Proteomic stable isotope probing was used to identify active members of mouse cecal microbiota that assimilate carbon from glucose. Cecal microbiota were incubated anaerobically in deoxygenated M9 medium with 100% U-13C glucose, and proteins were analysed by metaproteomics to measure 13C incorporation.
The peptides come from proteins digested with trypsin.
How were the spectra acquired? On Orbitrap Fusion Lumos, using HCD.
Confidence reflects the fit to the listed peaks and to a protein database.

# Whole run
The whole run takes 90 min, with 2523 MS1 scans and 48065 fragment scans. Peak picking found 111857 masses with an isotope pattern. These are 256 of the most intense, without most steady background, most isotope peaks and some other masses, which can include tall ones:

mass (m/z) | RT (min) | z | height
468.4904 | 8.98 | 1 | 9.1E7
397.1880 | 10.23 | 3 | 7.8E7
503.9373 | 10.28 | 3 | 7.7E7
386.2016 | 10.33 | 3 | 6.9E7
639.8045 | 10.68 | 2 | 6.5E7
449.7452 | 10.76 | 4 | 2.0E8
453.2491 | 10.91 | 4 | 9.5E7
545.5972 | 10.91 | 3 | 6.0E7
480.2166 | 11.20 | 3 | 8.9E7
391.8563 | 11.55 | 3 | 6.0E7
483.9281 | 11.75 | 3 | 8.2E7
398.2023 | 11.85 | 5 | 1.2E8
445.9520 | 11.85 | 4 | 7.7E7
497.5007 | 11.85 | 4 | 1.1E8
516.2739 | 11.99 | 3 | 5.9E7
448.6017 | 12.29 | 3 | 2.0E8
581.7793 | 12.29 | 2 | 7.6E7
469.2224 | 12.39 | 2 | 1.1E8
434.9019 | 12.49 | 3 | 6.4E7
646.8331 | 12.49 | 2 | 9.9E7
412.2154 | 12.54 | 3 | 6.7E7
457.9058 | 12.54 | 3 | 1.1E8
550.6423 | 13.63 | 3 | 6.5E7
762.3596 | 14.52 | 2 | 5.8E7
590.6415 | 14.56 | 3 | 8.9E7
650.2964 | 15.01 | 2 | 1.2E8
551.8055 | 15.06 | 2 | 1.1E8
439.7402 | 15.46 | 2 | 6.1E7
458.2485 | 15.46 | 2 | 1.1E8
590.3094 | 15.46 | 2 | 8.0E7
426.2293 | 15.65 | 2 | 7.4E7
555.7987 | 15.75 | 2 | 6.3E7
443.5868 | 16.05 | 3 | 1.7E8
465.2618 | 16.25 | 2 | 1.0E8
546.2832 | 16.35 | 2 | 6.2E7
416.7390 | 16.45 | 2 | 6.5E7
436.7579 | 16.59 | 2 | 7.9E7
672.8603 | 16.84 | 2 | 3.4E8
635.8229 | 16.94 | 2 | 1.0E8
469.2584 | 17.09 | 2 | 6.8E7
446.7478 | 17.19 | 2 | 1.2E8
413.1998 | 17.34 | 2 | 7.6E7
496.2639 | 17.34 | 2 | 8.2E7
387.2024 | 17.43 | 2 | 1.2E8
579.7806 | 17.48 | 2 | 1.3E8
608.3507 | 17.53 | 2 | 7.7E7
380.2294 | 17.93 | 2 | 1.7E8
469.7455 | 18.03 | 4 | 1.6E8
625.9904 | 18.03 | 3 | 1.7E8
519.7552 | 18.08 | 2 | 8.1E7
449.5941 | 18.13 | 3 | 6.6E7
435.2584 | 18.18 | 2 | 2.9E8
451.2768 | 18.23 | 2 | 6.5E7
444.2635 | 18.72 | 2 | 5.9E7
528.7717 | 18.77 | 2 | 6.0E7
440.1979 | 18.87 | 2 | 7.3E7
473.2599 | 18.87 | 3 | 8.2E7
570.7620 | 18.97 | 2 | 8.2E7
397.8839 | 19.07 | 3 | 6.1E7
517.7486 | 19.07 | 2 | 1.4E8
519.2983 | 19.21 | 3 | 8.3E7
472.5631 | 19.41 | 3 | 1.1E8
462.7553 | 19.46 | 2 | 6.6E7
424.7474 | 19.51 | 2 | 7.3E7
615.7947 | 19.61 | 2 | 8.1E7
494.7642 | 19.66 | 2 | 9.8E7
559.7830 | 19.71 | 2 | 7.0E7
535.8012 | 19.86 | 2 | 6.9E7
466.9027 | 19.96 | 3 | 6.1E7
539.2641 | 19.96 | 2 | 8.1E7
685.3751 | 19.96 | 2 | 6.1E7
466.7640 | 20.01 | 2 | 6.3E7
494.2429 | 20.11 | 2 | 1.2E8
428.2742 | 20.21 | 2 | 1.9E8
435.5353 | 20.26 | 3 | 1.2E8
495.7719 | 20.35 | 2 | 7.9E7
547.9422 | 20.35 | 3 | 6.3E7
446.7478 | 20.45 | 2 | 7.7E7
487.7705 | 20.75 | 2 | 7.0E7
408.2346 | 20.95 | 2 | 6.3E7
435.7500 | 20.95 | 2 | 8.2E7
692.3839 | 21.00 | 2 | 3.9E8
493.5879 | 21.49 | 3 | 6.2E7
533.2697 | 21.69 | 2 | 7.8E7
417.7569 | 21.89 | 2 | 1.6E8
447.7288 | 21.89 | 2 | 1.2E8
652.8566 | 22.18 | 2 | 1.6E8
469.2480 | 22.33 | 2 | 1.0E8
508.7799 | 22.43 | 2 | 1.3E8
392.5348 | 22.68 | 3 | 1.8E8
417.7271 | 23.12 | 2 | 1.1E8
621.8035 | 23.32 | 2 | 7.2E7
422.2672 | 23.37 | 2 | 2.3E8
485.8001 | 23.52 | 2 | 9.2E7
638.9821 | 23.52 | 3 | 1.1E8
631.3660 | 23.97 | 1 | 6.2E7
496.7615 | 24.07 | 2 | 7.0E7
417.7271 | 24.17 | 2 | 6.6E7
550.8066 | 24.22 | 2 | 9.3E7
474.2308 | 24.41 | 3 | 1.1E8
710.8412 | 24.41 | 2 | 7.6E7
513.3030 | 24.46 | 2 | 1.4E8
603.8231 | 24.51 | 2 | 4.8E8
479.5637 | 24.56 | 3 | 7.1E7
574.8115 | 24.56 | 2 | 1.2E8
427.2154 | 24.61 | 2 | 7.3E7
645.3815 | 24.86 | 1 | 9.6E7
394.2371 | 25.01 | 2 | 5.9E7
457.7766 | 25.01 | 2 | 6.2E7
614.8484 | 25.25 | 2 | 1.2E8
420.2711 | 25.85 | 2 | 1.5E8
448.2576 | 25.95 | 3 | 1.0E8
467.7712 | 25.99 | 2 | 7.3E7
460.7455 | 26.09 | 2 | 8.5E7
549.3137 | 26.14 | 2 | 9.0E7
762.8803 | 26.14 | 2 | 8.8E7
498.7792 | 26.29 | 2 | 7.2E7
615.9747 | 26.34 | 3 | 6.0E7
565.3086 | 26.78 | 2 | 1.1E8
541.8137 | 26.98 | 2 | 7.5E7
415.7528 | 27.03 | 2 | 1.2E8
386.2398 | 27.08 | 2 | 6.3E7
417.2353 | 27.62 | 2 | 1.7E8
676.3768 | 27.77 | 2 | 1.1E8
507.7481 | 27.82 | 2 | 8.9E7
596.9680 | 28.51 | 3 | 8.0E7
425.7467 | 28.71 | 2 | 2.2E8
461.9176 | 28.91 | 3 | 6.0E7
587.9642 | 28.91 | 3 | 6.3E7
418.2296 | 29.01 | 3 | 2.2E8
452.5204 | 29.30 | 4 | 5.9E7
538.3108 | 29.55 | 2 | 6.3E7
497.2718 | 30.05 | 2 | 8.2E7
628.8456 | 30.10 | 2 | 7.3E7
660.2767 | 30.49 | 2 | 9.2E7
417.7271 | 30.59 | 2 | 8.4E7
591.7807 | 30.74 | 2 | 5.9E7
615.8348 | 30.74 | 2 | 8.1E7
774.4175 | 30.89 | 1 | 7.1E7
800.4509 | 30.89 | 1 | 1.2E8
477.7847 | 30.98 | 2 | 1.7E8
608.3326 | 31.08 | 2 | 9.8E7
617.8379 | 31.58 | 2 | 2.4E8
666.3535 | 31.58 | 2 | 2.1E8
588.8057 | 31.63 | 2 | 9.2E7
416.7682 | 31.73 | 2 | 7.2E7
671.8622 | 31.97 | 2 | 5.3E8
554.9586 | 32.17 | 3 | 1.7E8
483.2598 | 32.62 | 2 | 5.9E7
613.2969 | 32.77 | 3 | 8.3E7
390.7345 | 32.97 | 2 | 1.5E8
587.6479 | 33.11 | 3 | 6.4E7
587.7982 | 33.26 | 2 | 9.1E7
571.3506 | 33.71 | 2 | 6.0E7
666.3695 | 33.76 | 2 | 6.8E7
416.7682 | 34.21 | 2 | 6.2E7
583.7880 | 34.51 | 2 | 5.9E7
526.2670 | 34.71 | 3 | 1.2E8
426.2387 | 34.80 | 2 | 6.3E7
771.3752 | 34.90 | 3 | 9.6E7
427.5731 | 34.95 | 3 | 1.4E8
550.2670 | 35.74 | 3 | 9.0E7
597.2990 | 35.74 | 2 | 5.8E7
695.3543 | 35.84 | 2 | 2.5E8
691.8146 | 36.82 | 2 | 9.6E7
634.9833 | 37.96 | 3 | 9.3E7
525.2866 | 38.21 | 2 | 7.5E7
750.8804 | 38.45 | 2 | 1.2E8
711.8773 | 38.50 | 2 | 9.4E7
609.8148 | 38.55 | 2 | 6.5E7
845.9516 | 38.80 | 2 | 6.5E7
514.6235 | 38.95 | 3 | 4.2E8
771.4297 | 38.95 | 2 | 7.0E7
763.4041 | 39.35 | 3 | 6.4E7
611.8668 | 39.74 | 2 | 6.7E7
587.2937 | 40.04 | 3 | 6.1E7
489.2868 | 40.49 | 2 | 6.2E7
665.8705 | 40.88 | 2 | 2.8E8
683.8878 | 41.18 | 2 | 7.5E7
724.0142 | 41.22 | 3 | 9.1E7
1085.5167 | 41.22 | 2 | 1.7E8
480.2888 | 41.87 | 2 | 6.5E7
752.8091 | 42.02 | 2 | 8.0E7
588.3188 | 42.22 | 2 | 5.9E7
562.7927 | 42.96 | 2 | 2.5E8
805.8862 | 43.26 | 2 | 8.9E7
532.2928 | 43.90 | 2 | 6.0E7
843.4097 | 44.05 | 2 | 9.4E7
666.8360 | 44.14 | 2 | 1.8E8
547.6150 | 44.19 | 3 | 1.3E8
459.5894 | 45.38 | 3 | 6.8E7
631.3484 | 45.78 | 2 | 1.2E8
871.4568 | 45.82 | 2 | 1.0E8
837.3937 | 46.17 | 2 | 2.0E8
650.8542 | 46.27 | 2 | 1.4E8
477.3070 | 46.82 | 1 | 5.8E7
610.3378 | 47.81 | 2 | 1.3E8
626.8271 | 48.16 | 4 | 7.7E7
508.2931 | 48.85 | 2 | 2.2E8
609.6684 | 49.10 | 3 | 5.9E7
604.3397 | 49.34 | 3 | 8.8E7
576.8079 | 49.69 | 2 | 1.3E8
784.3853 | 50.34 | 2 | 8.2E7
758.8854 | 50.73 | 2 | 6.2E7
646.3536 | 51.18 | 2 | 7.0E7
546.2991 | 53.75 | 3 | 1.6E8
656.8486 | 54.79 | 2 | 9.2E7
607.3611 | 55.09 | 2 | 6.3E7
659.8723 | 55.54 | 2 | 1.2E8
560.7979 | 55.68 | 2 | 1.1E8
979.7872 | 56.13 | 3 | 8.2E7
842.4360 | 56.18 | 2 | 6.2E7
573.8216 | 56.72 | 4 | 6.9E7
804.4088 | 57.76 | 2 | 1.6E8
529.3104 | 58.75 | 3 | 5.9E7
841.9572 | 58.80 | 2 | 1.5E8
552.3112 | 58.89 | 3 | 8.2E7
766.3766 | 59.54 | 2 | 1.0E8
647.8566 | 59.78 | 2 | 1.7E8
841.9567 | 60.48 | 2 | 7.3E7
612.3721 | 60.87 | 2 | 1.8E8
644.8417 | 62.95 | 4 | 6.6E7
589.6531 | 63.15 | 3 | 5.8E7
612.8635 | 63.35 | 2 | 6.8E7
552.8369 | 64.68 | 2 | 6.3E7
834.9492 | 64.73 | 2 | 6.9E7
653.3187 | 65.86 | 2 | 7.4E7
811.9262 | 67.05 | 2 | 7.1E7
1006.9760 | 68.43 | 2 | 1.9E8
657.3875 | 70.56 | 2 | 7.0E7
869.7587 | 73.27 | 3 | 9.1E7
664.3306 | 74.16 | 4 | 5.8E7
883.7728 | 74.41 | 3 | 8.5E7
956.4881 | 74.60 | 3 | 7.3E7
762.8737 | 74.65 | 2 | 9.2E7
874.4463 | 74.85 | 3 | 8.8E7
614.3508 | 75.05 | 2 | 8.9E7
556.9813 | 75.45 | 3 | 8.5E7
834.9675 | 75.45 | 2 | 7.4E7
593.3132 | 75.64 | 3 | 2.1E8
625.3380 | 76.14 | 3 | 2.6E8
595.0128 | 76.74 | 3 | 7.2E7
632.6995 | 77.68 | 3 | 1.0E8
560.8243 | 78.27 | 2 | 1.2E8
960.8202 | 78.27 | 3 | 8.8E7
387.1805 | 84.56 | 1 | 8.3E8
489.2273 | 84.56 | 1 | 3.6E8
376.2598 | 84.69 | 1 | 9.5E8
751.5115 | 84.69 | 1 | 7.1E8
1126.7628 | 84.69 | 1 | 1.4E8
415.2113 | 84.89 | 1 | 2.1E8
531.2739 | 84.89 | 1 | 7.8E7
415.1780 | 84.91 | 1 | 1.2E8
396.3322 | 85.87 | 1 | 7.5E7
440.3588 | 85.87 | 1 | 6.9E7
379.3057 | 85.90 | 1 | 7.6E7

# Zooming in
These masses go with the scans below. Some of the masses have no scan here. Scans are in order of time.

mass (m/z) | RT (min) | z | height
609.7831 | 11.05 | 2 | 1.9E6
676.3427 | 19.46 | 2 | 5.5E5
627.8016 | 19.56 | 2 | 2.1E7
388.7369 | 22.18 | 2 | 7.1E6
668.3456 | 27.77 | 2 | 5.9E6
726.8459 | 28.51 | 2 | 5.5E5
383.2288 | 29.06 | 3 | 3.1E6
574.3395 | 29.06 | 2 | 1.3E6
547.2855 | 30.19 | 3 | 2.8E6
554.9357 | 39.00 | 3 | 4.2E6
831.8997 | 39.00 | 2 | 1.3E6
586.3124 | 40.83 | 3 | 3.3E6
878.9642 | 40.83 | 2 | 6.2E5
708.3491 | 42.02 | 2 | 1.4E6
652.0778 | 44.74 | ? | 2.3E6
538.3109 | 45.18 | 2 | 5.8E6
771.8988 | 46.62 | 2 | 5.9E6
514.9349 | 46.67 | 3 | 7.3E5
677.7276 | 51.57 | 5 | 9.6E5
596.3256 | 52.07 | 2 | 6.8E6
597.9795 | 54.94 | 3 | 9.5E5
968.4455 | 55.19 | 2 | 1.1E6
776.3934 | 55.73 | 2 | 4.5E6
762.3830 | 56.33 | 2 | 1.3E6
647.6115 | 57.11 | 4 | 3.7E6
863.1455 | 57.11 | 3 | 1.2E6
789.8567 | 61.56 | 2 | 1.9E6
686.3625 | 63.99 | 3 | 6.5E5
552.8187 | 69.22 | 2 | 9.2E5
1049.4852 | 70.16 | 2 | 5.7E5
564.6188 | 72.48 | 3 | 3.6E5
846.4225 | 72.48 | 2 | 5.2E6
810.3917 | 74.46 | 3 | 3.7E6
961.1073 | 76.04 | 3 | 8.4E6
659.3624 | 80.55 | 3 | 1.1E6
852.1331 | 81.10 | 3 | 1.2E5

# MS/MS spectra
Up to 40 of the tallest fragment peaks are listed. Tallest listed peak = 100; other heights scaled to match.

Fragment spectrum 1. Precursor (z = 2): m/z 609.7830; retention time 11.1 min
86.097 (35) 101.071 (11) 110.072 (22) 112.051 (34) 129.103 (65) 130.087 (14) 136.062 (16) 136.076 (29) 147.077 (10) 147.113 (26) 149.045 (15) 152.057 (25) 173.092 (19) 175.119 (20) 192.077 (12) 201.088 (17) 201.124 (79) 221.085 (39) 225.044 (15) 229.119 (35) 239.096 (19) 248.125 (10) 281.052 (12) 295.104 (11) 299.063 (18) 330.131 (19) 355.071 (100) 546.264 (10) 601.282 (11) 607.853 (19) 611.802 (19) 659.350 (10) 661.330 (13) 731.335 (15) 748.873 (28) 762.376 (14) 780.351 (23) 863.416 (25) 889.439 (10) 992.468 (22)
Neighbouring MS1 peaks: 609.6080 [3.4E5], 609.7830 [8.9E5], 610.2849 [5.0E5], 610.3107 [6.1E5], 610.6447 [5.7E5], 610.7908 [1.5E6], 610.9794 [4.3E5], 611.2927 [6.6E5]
Proposed peptide: AEETELQENR (prob. 0.90)
Annotation:
86.097,imm L/I
101.071,imm Q
173.092,a2
175.119,y1
201.088,b2
330.131,b3
546.264,y4
659.350,y5
889.439,y7

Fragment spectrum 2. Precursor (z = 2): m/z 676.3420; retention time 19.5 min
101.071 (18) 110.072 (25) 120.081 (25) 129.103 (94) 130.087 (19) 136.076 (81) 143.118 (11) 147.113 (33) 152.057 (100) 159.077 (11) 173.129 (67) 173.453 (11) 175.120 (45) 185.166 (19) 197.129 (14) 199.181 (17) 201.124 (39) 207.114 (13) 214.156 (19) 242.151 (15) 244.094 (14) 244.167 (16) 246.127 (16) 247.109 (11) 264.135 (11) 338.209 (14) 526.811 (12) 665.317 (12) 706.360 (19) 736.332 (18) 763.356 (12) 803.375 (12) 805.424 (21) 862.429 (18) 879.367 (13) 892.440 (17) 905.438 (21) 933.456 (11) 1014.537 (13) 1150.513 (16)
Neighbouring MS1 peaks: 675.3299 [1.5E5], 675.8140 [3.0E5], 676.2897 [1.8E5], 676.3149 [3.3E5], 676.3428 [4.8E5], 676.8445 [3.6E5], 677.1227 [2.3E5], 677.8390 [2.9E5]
Proposed peptide: QLLAYQNQAM[Oxidation]R (prob. 0.90)
Annotation:
101.071,a1
136.076,imm Y
175.120,y1
214.156,a2
242.151,b2
338.209,b3-NH3
763.356,y6
933.456,y8-CH4SO

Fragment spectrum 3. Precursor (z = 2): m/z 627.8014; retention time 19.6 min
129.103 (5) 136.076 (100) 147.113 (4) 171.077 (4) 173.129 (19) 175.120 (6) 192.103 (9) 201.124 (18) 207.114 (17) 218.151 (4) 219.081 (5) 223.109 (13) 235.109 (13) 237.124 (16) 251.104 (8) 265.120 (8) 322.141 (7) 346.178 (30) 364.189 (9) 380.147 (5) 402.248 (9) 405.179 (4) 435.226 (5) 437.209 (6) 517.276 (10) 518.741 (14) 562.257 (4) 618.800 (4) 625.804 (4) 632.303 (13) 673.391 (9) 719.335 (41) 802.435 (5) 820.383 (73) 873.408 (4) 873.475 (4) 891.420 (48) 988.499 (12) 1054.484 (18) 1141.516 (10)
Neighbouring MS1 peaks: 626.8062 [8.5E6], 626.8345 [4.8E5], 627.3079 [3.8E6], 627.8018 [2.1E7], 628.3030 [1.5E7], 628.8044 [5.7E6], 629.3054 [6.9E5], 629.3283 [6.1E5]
Proposed peptide: LSYATSDDNIR (prob. 0.90); or LSYATSDDNLR (prob. 0.10)
Mass alone cannot separate the I and L versions.
Annotation for the leading candidate:
136.076,imm Y
173.129,a2
175.120,y1
201.124,b2
207.114,int. YA-CO
223.109,int. SY-CO
235.109,int. YA
251.104,int. SY
322.141,int. SYA
346.178,b3-H2O
364.189,b3
402.248,y3
435.226,b4
437.209,y8-H2O++
517.276,y4
518.741,y9-H2O++
562.257,y10-H2O++
618.800,p-H2O++
632.303,y5
719.335,y6
820.383,y7
873.408,y8-H2O
891.420,y8
1054.484,y9
1141.516,y10

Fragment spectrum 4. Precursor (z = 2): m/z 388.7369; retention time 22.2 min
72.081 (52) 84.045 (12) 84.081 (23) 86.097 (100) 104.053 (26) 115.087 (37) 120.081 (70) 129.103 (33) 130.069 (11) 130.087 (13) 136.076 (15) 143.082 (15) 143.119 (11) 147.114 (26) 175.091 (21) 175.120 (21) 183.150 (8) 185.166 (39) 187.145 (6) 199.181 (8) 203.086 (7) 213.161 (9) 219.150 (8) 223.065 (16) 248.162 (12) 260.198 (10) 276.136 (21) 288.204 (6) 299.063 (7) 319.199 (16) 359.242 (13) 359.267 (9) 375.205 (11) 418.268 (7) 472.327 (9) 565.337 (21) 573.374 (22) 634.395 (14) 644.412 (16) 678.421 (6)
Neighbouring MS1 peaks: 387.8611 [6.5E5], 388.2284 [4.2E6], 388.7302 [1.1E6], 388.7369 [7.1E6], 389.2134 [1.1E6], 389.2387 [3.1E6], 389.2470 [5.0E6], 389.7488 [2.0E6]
Proposed peptide: AAFQVLK (prob. 0.35)
Annotation:
72.081,imm V
84.045,imm Q-NH3
84.081,imm K-NH3
86.097,imm L/I
115.087,a2
120.081,imm F
129.103,y1-H2O
130.087,y1-NH3
143.082,b2
147.114,y1
185.166,int. VL-CO
213.161,int. VL
260.198,y2
276.136,int. FQ
359.267,y3
375.205,int. FQV
634.395,y5

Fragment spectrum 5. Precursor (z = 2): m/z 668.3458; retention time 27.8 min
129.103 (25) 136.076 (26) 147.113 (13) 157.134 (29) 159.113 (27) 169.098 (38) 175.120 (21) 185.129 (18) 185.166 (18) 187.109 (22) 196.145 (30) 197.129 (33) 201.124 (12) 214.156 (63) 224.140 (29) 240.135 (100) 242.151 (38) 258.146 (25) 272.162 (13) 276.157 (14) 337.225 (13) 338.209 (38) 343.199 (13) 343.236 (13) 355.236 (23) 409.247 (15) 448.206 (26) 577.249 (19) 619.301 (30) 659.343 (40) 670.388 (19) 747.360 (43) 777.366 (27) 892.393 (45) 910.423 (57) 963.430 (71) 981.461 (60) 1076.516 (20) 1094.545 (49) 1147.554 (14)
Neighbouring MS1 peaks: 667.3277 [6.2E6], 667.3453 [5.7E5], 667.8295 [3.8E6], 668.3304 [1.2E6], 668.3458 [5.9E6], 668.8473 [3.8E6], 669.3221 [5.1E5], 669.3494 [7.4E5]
Relative to scan 2, this peptide measures about 15.99 Da lighter. Recurring here: scan 2's b2 and y1. Shifted by that mass: scan 2's y6 to 747.360.
Proposed peptide: QLLAYQNQAMR (prob. 0.99)
Annotation:
136.076,imm Y
157.134,int. LA-CO
175.120,y1
185.129,int. LA
214.156,a2
224.140,b2-H2O
242.151,b2
337.225,b3-H2O
338.209,b3-NH3
355.236,b3
409.247,b4-NH3
619.301,y5
659.343,p-H2O++
747.360,y6
910.423,y7
981.461,y8
1094.545,y9

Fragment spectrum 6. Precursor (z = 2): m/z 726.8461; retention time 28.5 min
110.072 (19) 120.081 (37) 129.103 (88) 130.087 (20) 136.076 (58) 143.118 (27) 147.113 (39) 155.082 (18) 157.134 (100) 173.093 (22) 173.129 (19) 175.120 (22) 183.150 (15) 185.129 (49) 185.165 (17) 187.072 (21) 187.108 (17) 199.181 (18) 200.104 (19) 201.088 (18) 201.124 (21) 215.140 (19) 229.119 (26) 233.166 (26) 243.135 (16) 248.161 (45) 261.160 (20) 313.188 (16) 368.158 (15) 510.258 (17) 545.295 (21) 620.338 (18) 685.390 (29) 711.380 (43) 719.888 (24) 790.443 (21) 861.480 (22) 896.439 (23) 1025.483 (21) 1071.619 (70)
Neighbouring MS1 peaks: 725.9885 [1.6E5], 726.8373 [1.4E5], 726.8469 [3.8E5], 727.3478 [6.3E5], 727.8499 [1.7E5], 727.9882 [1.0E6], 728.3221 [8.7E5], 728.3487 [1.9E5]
Proposed peptide: LDAQEGETVTFDK (prob. 0.90)
Annotation:
120.081,imm F
129.103,y1-H2O
130.087,y1-NH3
147.113,y1
201.124,a2
229.119,b2
510.258,y4
896.439,y8
1025.483,y9

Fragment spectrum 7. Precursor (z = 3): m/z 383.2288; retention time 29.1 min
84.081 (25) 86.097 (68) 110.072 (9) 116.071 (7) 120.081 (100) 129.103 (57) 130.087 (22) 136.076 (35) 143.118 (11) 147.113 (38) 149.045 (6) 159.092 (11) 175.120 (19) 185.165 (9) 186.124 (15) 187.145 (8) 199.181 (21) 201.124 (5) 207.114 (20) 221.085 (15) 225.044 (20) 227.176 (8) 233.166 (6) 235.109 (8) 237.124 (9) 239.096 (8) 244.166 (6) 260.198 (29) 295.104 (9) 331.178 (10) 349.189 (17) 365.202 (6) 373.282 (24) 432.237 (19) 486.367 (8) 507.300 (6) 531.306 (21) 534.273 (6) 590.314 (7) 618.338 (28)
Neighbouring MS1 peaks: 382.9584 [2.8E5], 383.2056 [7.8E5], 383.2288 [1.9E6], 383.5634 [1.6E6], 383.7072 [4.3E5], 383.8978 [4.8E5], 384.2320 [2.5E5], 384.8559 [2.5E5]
Proposed peptide: GKYPDTLLLK (prob. 0.99)
Annotation:
84.081,imm K-NH3
86.097,imm L/I
129.103,y1-H2O
130.087,y1-NH3
136.076,imm Y
147.113,y1
186.124,b2
187.145,y3++
260.198,y2
331.178,b3-H2O
349.189,b3
373.282,y3
486.367,y4

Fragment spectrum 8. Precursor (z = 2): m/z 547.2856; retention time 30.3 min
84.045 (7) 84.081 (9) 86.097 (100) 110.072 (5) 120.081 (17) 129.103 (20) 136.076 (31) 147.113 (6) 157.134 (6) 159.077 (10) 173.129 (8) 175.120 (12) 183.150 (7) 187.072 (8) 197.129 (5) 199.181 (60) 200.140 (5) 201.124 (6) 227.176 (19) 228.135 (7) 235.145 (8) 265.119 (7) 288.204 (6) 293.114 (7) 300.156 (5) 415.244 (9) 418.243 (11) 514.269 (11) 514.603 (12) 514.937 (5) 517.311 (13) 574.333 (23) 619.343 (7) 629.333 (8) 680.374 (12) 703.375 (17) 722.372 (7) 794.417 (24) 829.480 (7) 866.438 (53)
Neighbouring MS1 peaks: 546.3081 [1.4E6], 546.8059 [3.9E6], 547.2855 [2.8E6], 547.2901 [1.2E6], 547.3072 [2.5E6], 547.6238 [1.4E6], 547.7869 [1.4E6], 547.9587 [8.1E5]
Proposed peptide: ADQVYTQIR (prob. 0.80)
Annotation:
84.045,imm Q-NH3
86.097,imm L/I
136.076,imm Y
159.077,a2
175.120,y1
187.072,b2
288.204,y2
517.311,y4
680.374,y5

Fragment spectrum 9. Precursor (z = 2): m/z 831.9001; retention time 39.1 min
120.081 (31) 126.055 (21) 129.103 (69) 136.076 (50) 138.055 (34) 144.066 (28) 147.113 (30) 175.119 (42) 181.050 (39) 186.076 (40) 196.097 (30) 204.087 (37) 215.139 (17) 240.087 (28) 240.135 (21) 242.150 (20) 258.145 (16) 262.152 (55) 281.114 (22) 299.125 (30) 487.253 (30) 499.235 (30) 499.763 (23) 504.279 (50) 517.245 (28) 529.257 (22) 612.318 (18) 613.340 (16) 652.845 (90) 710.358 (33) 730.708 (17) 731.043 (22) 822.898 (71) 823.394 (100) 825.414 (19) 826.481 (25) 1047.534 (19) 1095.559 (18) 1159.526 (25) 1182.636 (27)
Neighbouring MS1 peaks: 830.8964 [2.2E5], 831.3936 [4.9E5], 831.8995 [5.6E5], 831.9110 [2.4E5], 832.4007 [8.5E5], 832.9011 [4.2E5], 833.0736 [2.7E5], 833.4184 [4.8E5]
Proposed peptide: QDDTRELVSDIESR (prob. 0.90)
Annotation:
175.119,y1
262.152,y2
487.253,y4-NH3
504.279,y4
652.845,y11++
710.358,y12++
822.898,p-H2O++
823.394,p-NH3++
1047.534,y9
1159.526,b10

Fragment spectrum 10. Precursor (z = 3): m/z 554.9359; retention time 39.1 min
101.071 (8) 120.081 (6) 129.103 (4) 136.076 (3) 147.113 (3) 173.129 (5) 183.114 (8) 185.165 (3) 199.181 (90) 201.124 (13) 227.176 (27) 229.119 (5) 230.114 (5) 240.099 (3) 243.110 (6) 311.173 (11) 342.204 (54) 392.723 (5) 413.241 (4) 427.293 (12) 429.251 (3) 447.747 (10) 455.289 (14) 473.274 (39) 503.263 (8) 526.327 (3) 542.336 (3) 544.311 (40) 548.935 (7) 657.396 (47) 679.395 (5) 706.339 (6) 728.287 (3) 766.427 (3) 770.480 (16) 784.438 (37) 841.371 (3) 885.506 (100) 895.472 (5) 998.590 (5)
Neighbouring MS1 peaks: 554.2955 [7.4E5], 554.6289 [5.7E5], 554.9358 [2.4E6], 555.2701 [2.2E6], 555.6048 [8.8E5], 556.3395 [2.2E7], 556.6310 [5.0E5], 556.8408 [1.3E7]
Proposed peptide: QDDTRELVSDIESR (prob. 0.60)
Annotation:
101.071,a1
548.935,p-H2O+++
706.339,y6
728.287,b6-NH3
841.371,b7-NH3

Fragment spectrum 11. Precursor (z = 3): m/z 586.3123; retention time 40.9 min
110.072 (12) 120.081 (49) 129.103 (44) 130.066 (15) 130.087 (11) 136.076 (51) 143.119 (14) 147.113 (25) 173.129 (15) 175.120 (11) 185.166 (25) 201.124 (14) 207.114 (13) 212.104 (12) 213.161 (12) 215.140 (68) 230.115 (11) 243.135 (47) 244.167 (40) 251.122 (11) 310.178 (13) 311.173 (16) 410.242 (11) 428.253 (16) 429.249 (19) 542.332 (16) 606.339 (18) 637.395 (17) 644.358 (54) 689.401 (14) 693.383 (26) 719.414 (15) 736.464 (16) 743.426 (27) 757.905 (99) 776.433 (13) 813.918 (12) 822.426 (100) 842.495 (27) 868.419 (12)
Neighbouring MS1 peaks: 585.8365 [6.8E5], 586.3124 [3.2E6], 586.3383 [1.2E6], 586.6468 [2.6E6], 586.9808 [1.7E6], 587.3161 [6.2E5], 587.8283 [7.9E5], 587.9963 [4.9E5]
Proposed peptide: IEEARPGDLSFIANPK (prob. 0.99)
Annotation:
120.081,imm F
129.103,y1-H2O
130.087,y1-NH3
147.113,y1
173.129,int. LS-CO
201.124,int. LS
212.104,int. NP
215.140,a2
243.135,b2
244.167,y2
429.249,y4
542.332,y5
689.401,y6
693.383,y13++
757.905,y14++
776.433,y7
813.918,y15-NH3++
822.426,y15++
868.419,b8

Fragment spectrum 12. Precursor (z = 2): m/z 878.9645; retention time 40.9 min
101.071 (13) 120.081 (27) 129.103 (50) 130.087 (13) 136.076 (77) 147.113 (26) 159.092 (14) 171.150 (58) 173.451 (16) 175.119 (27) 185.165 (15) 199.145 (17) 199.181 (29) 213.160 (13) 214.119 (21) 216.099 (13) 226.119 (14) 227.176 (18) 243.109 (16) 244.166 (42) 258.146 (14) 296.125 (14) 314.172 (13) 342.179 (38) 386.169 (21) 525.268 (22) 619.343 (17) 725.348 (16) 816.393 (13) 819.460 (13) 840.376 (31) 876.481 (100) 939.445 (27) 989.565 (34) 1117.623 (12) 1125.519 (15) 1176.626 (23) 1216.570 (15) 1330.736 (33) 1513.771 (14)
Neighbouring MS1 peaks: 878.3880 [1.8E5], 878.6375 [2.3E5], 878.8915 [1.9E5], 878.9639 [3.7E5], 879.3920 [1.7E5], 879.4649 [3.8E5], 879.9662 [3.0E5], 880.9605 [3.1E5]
Proposed peptide: IEEARPGDLSFIANPK (prob. 0.60)
Annotation:
120.081,imm F
129.103,y1-H2O
130.087,y1-NH3
147.113,y1
244.166,y2
1513.771,b14

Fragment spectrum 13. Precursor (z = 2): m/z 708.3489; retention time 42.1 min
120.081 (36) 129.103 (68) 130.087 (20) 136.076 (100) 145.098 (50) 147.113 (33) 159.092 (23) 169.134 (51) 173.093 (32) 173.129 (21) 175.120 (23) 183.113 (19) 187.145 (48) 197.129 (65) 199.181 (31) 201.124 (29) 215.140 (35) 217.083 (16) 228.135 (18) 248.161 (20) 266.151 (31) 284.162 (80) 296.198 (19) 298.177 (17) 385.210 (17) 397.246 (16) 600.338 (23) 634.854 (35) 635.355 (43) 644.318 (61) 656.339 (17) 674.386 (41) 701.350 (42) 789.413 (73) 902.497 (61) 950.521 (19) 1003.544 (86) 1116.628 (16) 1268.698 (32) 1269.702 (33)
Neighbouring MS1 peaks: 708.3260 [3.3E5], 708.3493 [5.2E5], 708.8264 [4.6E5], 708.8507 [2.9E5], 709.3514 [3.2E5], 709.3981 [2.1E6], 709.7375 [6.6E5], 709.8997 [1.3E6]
Proposed peptide: ATIDGNSIPWEGR (prob. 0.90)
Annotation:
145.098,a2
159.092,imm W
173.093,b2
175.120,y1
644.318,y5

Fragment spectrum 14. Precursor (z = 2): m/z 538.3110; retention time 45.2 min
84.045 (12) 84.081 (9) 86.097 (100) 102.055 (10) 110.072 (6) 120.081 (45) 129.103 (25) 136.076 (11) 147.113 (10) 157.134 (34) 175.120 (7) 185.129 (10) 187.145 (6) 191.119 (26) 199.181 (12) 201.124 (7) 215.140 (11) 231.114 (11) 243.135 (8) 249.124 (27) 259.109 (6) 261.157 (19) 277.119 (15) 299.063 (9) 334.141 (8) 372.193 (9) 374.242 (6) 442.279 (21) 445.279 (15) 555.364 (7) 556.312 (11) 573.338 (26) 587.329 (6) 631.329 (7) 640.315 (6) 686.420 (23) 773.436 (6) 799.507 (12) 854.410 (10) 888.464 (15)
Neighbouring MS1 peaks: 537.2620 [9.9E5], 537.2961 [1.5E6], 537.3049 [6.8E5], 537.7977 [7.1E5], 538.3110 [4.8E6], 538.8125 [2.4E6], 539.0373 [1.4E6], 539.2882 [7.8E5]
Proposed peptide: EFLIQAINK (prob. 0.99)
Annotation:
84.045,imm E-H2O
84.081,imm K-NH3
86.097,imm L/I
102.055,a1
120.081,imm F
129.103,y1-H2O
147.113,y1
249.124,a2
259.109,b2-H2O
261.157,y2
277.119,b2
372.193,b3-H2O
374.242,y3
445.279,y4
556.312,y5-NH3
573.338,y5
686.420,y6
799.507,y7
Probably co-isolated: AIDSMIPIGR (2+, m/z 536.79): y1 175.120, b2 185.129, y4 442.279, y5 555.364, y7 773.436, y8 888.464

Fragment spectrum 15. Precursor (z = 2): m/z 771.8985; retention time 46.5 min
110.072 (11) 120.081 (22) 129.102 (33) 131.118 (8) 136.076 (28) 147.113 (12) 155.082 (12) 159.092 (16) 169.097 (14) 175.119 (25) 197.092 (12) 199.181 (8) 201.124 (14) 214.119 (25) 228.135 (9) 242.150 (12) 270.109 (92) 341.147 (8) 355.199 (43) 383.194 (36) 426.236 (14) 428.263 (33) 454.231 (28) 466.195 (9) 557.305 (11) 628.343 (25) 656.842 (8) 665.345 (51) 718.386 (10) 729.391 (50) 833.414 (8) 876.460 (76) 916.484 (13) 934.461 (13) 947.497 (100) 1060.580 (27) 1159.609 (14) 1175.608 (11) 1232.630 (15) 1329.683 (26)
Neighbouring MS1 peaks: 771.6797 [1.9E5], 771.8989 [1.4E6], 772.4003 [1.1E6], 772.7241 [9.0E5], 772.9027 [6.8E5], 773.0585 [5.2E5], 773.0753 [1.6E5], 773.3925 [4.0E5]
Proposed peptide: VNPGDIAFTAEGPVR (prob. 0.99)
Annotation:
120.081,imm F
155.082,int. PG
175.119,y1
197.092,b2-NH3
214.119,b2
270.109,int. PGD
383.194,int. PGDI
428.263,y4
454.231,int. PGDIA
466.195,b5-NH3
557.305,y5
628.343,y6
665.345,y13++
729.391,y7
876.460,y8
947.497,y9
1060.580,y10
1175.608,y11
1232.630,y12
1329.683,y13

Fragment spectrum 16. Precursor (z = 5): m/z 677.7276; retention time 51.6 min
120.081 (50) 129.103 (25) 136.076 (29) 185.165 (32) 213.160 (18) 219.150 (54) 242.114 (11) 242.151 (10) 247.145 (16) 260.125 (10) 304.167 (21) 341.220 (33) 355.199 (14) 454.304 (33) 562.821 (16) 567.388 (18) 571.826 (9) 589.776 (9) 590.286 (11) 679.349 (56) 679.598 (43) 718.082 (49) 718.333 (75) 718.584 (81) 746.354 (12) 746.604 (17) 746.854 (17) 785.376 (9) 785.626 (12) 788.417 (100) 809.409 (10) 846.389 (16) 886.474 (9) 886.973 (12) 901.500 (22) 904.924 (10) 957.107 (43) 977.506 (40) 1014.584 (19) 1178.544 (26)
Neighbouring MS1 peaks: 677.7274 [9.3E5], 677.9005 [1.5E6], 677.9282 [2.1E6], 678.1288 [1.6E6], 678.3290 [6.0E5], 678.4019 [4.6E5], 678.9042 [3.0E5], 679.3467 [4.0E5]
Proposed peptide: VFGVIPGVTDKDYYTNSNHVPVYYHC[Carbamidomethyl]SPR (prob. 0.60)
Annotation:
120.081,imm F
136.076,imm Y
219.150,a2
247.145,b2
260.125,y4++
304.167,b3
355.199,int. PGVT
589.776,y9++
957.107,y24+++
1178.544,y9

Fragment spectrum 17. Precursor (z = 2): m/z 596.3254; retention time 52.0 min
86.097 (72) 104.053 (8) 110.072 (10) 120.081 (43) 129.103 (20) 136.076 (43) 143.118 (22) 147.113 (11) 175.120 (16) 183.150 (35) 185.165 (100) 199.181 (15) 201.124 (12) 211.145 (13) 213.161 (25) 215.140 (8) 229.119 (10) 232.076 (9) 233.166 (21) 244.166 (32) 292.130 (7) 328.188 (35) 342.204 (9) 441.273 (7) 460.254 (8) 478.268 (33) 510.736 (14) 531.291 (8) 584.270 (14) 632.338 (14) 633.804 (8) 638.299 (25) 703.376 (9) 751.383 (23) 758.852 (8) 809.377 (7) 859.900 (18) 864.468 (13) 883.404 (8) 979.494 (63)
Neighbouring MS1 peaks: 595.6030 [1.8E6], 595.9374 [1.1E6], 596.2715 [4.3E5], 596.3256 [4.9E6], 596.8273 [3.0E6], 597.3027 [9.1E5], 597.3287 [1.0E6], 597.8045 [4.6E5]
Proposed peptide: VIDLLC[Carbamidomethyl]PYAK (prob. 0.99)
Annotation:
86.097,imm L/I
129.103,y1-H2O
136.076,imm Y
147.113,y1
185.165,a2
201.124,y2-NH3
213.161,b2
229.119,int. ID
328.188,b3
342.204,int. IDL
441.273,b4
478.268,y4
638.299,y5
751.383,y6
864.468,y7
979.494,y8
Probably co-isolated: AC[Carbamidomethyl]IAEMYDQATADAVR (3+, m/z 595.60): y1 175.120, b2 232.076, y4 460.254, y5 531.291, y6 632.338, y7 703.376

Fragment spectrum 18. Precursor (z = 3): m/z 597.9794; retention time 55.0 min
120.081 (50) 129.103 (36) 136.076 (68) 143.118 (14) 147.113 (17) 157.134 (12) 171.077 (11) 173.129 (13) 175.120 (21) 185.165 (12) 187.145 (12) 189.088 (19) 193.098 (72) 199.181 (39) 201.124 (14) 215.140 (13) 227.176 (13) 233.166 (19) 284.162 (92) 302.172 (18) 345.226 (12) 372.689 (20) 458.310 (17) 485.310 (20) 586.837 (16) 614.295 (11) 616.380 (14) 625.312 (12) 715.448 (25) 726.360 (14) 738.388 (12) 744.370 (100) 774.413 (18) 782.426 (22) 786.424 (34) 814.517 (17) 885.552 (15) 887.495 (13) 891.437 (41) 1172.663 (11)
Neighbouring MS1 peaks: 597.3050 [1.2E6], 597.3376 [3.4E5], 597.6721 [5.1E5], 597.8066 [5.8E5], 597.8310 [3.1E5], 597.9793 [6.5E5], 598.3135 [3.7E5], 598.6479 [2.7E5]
Proposed peptide: GYGENVATLIDQEVKR (prob. 0.90)
Annotation:
136.076,imm Y
175.120,y1
193.098,a2
586.837,y10++
774.413,y6
786.424,y14++
887.495,y7
1172.663,y10

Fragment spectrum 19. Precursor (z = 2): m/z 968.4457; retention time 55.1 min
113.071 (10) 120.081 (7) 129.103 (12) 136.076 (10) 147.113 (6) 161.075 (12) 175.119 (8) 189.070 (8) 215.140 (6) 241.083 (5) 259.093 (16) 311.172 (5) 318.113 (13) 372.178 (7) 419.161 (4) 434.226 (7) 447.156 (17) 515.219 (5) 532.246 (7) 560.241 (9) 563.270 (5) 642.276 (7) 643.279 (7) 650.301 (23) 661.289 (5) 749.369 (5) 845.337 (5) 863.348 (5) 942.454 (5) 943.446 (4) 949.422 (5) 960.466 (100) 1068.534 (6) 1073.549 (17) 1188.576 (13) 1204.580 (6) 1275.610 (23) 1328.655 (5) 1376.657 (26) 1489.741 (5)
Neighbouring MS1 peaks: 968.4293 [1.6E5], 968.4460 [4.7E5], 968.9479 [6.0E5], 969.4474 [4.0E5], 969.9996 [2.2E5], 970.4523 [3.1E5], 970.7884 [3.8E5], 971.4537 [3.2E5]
Proposed peptide: GMEELTSDIPNVSEDATK (prob. 0.99)
Annotation:
129.103,y1-H2O
147.113,y1
161.075,a2
189.070,b2
215.140,int. LT
241.083,int. EE-H2O
259.093,int. EE
311.172,int. PNV
318.113,b3
372.178,int. EEL
419.161,a4
434.226,y4
447.156,b4
532.246,a5
560.241,b5
563.270,y5
642.276,int. PNVSED
643.279,b6-H2O
650.301,y6
661.289,b6
749.369,y7
845.337,b8-H2O
863.348,b8
942.454,y9-H2O
943.446,y9-NH3
960.466,y9
1073.549,y10
1188.576,y11
1275.610,y12
1376.657,y13
1489.741,y14

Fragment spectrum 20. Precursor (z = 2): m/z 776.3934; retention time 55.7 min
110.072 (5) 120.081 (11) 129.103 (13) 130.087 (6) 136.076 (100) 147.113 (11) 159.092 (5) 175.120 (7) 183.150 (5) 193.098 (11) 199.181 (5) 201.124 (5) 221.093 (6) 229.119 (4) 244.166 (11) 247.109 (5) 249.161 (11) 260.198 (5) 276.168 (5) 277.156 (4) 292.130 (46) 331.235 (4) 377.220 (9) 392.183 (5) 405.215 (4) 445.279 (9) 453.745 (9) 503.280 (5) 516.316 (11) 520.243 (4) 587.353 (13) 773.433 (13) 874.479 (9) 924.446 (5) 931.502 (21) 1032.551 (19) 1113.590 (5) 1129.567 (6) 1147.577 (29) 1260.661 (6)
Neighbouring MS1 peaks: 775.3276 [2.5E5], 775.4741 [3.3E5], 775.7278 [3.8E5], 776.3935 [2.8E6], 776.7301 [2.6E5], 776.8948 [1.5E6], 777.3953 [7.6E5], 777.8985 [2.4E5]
Proposed peptide: AGYLDTGTWAANAIK (prob. 0.99)
Annotation:
129.103,y1-H2O
130.087,y1-NH3
136.076,imm Y
147.113,y1
159.092,imm W
193.098,int. GY-CO
201.124,int. LD-CO
221.093,int. GY
229.119,int. LD
249.161,int. YL-CO
260.198,y2
277.156,int. YL
292.130,b3
331.235,y3
377.220,a4
392.183,int. YLD
405.215,b4
445.279,y4
516.316,y5
520.243,b5
587.353,y6
773.433,y7
874.479,y8
931.502,y9
1032.551,y10
1129.567,y11-H2O
1147.577,y11
1260.661,y12

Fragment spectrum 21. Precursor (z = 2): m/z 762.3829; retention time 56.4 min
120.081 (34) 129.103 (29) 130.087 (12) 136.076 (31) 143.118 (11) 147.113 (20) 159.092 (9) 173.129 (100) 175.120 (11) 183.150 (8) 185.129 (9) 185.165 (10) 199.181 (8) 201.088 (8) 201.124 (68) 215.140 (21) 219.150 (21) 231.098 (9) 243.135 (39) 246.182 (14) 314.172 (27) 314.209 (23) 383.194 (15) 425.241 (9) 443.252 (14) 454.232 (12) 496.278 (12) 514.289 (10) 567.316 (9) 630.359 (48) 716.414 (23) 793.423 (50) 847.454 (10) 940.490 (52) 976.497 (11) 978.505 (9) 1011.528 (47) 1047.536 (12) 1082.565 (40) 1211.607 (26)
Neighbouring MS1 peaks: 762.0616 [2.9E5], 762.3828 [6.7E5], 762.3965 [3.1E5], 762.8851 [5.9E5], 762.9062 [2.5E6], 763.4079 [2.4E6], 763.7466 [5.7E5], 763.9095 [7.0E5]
Proposed peptide: FVTEAEMPVTMIR (prob. 0.90)
Annotation:
120.081,imm F
175.120,y1
219.150,a2
716.414,y6
847.454,y7
976.497,y8
1047.536,y9
Probably co-isolated: SIIEAAFYGNNVVK (2+, m/z 762.91): y1 147.113, b2 201.124, y2 246.182, b3 314.209, b4 443.252, b5 514.289, y6 630.359, y7 793.423, y8 940.490, y9 1011.528, y10 1082.565, y11 1211.607

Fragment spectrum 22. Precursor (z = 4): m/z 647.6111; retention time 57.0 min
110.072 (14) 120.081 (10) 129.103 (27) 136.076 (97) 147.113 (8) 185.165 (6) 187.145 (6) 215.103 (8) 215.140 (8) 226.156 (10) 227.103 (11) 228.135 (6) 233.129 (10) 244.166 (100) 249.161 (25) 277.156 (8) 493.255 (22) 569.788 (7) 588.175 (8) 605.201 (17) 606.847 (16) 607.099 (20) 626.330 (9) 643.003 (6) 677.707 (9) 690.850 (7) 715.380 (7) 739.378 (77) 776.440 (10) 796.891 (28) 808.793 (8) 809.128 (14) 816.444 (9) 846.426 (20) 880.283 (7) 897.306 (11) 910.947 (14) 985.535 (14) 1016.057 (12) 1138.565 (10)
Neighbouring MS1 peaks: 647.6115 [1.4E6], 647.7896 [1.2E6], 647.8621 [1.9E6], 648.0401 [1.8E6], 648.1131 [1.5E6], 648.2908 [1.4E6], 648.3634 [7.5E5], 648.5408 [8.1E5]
Proposed peptide: YPQGGIVKIEAPVHISNLNVVDPK (prob. 0.90)
Annotation:
110.072,imm H
129.103,y1-H2O
136.076,imm Y
147.113,y1
215.103,int. VD
226.156,y2-H2O
228.135,int. NL
233.129,a2
244.166,y2
606.847,y23++++
607.099,y23++++ iso1
677.707,b19+++
715.380,b7
776.440,y22+++
808.793,y23+++
809.128,y23+++ iso1
816.444,y15++
985.535,y9
1016.057,b19++

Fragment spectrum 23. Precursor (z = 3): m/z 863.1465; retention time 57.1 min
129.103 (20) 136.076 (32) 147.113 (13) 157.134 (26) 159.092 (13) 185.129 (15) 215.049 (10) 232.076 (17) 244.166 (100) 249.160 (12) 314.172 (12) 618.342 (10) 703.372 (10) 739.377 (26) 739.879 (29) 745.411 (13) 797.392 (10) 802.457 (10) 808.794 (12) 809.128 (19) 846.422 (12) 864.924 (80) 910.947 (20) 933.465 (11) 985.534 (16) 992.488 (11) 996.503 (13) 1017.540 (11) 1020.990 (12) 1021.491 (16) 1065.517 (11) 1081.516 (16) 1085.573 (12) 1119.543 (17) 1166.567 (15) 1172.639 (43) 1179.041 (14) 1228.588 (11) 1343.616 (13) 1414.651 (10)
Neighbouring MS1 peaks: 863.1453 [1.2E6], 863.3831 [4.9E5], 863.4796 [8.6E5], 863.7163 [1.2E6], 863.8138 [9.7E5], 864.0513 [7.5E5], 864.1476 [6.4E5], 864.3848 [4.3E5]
The same neutral mass as scan 22, at another charge and at about the same time. The peaks in common include scan 22's y1, y2, y9 and y23+++.
Proposed peptide: YPQGGIVKIEAPVHISNLNVVDPK (prob. 0.60)
Annotation:
129.103,y1-H2O
136.076,imm Y
147.113,y1
244.166,y2
314.172,int. IEA
618.342,y11++
745.411,b14++
808.794,y23+++
809.128,y23+++ iso1
985.534,y9
1172.639,b22++

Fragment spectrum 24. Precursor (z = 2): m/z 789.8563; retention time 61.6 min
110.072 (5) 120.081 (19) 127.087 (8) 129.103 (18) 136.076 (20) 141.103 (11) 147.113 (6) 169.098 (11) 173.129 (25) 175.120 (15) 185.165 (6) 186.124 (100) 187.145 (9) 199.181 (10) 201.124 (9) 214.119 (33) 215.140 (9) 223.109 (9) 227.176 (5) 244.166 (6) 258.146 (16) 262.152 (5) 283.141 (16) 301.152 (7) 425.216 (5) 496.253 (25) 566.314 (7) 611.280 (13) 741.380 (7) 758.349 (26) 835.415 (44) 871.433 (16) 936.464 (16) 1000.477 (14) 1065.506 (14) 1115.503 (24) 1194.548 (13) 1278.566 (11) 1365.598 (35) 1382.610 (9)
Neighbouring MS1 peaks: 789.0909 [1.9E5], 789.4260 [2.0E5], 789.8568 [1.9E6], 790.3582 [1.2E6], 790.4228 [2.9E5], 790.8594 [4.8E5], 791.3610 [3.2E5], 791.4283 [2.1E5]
Proposed peptide: NVSYDELFDAYSR (prob. 0.99)
Annotation:
120.081,imm F
136.076,imm Y
175.120,y1
186.124,a2
214.119,b2
262.152,y2
283.141,b3-H2O
301.152,b3
425.216,y3
496.253,y4
611.280,y5
758.349,y6
871.433,y7
1000.477,y8
1115.503,y9
1278.566,y10
1365.598,y11

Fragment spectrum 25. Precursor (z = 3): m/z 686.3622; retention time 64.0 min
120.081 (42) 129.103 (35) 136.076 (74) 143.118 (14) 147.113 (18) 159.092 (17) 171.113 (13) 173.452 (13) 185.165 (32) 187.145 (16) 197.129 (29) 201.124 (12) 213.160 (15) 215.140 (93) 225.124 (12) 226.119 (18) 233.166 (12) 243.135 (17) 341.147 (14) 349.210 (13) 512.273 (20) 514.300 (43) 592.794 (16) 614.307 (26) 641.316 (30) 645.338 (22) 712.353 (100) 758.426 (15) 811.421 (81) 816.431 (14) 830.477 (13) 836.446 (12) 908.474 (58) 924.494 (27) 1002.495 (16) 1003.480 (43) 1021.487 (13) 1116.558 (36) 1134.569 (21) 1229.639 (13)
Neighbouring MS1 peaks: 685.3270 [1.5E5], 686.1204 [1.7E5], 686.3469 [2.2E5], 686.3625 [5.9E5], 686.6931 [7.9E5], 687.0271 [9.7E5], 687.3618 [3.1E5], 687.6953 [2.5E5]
Proposed peptide: no reliable match

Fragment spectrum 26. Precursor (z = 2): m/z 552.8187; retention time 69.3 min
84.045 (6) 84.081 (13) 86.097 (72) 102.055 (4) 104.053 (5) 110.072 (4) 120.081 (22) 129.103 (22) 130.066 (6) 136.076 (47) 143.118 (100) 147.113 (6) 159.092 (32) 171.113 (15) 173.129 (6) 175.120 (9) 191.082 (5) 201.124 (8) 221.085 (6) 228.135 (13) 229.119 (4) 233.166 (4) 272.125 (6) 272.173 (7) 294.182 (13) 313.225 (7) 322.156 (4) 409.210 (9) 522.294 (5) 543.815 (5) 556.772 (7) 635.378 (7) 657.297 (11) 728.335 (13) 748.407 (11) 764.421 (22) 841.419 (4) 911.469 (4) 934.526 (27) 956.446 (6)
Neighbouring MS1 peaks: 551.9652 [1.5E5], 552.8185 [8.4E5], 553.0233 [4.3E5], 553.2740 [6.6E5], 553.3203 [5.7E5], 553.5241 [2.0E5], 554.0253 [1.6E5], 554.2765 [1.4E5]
Proposed peptide: GIGIELIDFK (prob. 0.99)
Annotation:
84.045,imm E-H2O
84.081,imm K-NH3
86.097,imm L/I
102.055,imm E
120.081,imm F
129.103,y1-H2O
143.118,a2
147.113,y1
171.113,b2
201.124,int. ID-CO
228.135,b3
229.119,int. ID
294.182,y2
409.210,y3
522.294,y4
543.815,p-H2O++
635.378,y5
764.421,y6
934.526,y8
Probably co-isolated: KFEFPVYWGVDLASEHER (4+, m/z 553.02): y1 175.120, y5 657.297, y6 728.335, b6 748.407, y7 841.419, b7 911.469, y8 956.446

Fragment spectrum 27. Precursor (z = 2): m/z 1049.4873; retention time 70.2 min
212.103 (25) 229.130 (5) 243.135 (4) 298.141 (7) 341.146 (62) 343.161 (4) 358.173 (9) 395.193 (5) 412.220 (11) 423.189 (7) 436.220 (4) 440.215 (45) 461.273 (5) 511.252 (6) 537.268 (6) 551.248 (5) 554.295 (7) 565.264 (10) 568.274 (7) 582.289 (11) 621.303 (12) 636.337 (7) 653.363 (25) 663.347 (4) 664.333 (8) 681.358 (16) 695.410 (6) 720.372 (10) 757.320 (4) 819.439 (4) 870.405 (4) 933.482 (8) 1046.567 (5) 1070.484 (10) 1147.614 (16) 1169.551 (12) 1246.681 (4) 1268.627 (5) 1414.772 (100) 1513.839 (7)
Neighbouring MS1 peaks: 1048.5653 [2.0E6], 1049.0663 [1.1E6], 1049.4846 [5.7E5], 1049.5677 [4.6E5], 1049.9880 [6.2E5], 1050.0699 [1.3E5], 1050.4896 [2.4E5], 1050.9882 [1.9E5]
Proposed peptide: GSPTYGQ[Deamidated]HVAVELSEDNHR selected as M+1 (prob. 0.80)
Annotation:
343.161,b4
757.320,y6
870.405,y7
1169.551,y10
1268.627,y11

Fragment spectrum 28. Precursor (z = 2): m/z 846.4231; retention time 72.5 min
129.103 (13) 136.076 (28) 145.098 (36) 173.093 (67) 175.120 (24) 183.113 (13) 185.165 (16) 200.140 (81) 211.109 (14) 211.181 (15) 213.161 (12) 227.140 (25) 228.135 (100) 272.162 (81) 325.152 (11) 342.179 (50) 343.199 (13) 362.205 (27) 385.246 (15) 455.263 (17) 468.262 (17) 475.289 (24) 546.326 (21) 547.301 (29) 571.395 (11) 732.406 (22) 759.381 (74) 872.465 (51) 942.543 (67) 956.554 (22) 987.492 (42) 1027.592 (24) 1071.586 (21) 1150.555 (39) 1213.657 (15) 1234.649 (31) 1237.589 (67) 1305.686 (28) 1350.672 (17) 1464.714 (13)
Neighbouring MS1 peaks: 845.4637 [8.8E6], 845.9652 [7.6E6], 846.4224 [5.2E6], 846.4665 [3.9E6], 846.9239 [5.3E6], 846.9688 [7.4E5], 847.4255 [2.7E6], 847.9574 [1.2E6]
Proposed peptide: NLNLSYDLPDSWVR (prob. 0.99)
Annotation:
136.076,imm Y
175.120,y1
200.140,a2
211.109,b2-NH3
228.135,b2
325.152,b3-NH3
342.179,b3
455.263,b4
547.301,y4
759.381,y6
872.465,y7
987.492,y8
1150.555,y9
1237.589,y10
1350.672,y11
1464.714,y12
Probably co-isolated: TAVIAYEPIWAIGTGK (2+, m/z 845.46): b2 173.093, b3 272.162, y4 362.205, b4 385.246, y5 475.289, y6 546.326, y7 732.406, y9 942.543, y10 1071.586, y11 1234.649, y12 1305.686

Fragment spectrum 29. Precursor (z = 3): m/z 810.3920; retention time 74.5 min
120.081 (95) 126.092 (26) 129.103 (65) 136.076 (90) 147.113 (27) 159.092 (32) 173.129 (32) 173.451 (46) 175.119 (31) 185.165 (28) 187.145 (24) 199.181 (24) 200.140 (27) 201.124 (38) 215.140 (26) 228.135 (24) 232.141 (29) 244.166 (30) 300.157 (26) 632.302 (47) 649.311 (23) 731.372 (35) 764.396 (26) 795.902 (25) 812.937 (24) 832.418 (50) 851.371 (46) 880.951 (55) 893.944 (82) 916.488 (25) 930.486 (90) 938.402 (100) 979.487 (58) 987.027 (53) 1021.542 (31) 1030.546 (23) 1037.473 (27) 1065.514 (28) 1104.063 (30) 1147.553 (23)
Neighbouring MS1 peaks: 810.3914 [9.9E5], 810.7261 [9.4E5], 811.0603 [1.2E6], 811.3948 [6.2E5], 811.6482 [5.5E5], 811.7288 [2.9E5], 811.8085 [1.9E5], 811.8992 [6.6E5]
Proposed peptide: EGILDDPRYDYIFTVEDVNR (prob. 0.90)
Annotation:
120.081,imm F
136.076,imm Y
175.119,y1
300.157,b3
632.302,y5
731.372,y6
832.418,y7
893.944,y14++
979.487,y8
1065.514,y17++

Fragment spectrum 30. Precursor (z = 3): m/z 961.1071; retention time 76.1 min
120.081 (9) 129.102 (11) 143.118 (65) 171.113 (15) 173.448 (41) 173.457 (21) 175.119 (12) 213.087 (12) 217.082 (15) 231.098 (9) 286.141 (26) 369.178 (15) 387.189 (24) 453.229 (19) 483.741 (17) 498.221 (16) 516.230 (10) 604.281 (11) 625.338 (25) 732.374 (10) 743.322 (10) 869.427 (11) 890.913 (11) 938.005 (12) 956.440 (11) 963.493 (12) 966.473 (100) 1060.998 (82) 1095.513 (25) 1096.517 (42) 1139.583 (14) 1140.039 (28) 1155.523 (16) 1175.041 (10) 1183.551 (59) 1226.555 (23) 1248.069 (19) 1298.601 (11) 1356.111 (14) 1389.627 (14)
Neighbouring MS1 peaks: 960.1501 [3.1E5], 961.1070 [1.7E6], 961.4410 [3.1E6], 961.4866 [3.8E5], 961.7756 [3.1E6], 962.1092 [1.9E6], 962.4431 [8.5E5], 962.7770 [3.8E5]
Proposed peptide: GLDTESSAPLMFDKYMEPSTIDMFR (prob. 0.99)
Annotation:
120.081,imm F
143.118,a2
171.113,b2
175.119,y1
213.087,int. TE-H2O
217.082,int. DT
231.098,int. TE
286.141,b3
369.178,b4-H2O
387.189,b4
453.229,y3
483.741,y8++
498.221,b5-H2O
516.230,b5
604.281,int. PLMFD
732.374,int. PLMFDK
743.322,b8-H2O
869.427,y7
966.473,y8
1060.998,y17++
1095.513,y9
1096.517,y18++
1140.039,y19++
1175.041,y20-NH3++
1183.551,y20++
1226.555,y10
1248.069,y21++
1298.601,y22++
1356.111,y23++
1389.627,y11

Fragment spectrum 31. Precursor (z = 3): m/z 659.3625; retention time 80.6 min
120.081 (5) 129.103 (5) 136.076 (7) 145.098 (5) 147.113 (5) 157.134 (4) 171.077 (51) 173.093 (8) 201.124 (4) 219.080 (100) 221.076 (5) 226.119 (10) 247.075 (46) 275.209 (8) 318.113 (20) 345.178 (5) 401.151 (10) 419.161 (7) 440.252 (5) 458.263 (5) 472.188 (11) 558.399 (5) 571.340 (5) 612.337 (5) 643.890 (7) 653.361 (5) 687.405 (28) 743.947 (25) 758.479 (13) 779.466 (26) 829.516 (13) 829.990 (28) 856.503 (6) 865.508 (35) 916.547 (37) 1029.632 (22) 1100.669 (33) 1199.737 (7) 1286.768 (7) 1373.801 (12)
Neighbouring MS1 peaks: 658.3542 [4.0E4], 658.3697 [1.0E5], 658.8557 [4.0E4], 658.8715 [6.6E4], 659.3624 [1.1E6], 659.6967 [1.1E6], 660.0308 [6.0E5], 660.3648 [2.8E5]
Proposed peptide: DMATAISSVALSAAEALVKK (prob. 0.99)
Annotation:
129.103,y1-H2O
145.098,int. AT-CO
147.113,y1
173.093,int. AT
201.124,int. IS
219.080,a2
247.075,b2
275.209,y2
318.113,b3
345.178,int. SSVA
401.151,b4-H2O
419.161,b4
472.188,b5-H2O
558.399,y5
643.890,y13++
653.361,p-H2O+++
687.405,y14++
743.947,y15++
758.479,y7
779.466,y16++
829.516,y8
829.990,y17++
856.503,y18-H2O++
865.508,y18++
916.547,y9
1029.632,y10
1100.669,y11
1199.737,y12
1286.768,y13
1373.801,y14

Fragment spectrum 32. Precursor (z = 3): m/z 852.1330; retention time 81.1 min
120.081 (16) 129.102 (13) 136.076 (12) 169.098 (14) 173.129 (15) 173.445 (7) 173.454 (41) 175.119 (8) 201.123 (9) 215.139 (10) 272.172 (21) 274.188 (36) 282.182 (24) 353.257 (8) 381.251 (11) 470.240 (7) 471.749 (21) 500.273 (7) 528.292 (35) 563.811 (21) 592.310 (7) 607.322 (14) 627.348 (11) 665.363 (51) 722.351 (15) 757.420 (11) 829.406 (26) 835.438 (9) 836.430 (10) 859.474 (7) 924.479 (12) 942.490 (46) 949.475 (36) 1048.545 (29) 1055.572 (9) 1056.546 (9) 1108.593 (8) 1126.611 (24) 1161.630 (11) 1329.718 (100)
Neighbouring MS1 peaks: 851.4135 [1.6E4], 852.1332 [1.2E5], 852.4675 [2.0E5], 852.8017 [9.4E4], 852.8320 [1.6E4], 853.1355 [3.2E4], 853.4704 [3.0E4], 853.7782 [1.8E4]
Proposed peptide: QGVQTISDLIAVPALVNLDFADVR (prob. 0.99)
Annotation:
120.081,imm F
169.098,int. PA
173.129,int. IS-CO
175.119,y1
201.123,int. IS
215.139,int. TI
274.188,y2
282.182,int. PAL
381.251,int. IAVP
607.322,y5
627.348,b6
665.363,y12++
722.351,y6
757.420,y21+++
829.406,b8
835.438,y7
924.479,b9-H2O
942.490,b9
949.475,y8
1048.545,y9
1055.572,b10
1108.593,b11-H2O
1126.611,b11
1161.630,y10
1329.718,y12

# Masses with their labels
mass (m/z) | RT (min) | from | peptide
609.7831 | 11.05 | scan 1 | AEETELQENR
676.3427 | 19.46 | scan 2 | QLLAYQNQAM[Oxidation]R
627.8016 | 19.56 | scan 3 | LSYATSDDNIR
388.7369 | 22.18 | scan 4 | AAFQVLK (only a guess)
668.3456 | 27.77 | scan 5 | QLLAYQNQAMR
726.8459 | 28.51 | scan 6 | LDAQEGETVTFDK
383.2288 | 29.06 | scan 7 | GKYPDTLLLK
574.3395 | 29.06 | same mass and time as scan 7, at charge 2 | GKYPDTLLLK
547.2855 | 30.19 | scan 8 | ADQVYTQIR (uncertain)
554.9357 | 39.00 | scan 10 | QDDTRELVSDIESR (uncertain)
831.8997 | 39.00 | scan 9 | QDDTRELVSDIESR
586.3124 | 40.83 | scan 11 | IEEARPGDLSFIANPK
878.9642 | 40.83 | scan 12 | IEEARPGDLSFIANPK (uncertain)
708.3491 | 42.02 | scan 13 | ATIDGNSIPWEGR
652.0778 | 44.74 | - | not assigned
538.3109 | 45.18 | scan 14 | EFLIQAINK
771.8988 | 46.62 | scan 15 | VNPGDIAFTAEGPVR
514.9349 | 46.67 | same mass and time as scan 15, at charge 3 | VNPGDIAFTAEGPVR
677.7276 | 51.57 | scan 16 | VFGVIPGVTDKDYYTNSNHVPVYYHC[Carbamidomethyl]SPR (uncertain)
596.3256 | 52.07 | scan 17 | VIDLLC[Carbamidomethyl]PYAK
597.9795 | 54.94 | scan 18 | GYGENVATLIDQEVKR
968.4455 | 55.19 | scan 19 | GMEELTSDIPNVSEDATK
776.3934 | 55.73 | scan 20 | AGYLDTGTWAANAIK
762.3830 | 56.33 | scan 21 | FVTEAEMPVTMIR
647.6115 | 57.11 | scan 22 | YPQGGIVKIEAPVHISNLNVVDPK
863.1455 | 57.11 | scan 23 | YPQGGIVKIEAPVHISNLNVVDPK (uncertain)
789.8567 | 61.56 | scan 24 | NVSYDELFDAYSR
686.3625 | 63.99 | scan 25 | not assigned
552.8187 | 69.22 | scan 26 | GIGIELIDFK
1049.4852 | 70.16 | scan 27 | GSPTYGQ[Deamidated]HVAVELSEDNHR selected as M+1 (uncertain)
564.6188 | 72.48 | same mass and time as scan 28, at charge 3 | NLNLSYDLPDSWVR
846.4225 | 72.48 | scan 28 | NLNLSYDLPDSWVR
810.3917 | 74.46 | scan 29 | EGILDDPRYDYIFTVEDVNR
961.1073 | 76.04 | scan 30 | GLDTESSAPLMFDKYMEPSTIDMFR
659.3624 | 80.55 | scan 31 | DMATAISSVALSAAEALVKK
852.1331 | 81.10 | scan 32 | QGVQTISDLIAVPALVNLDFADVR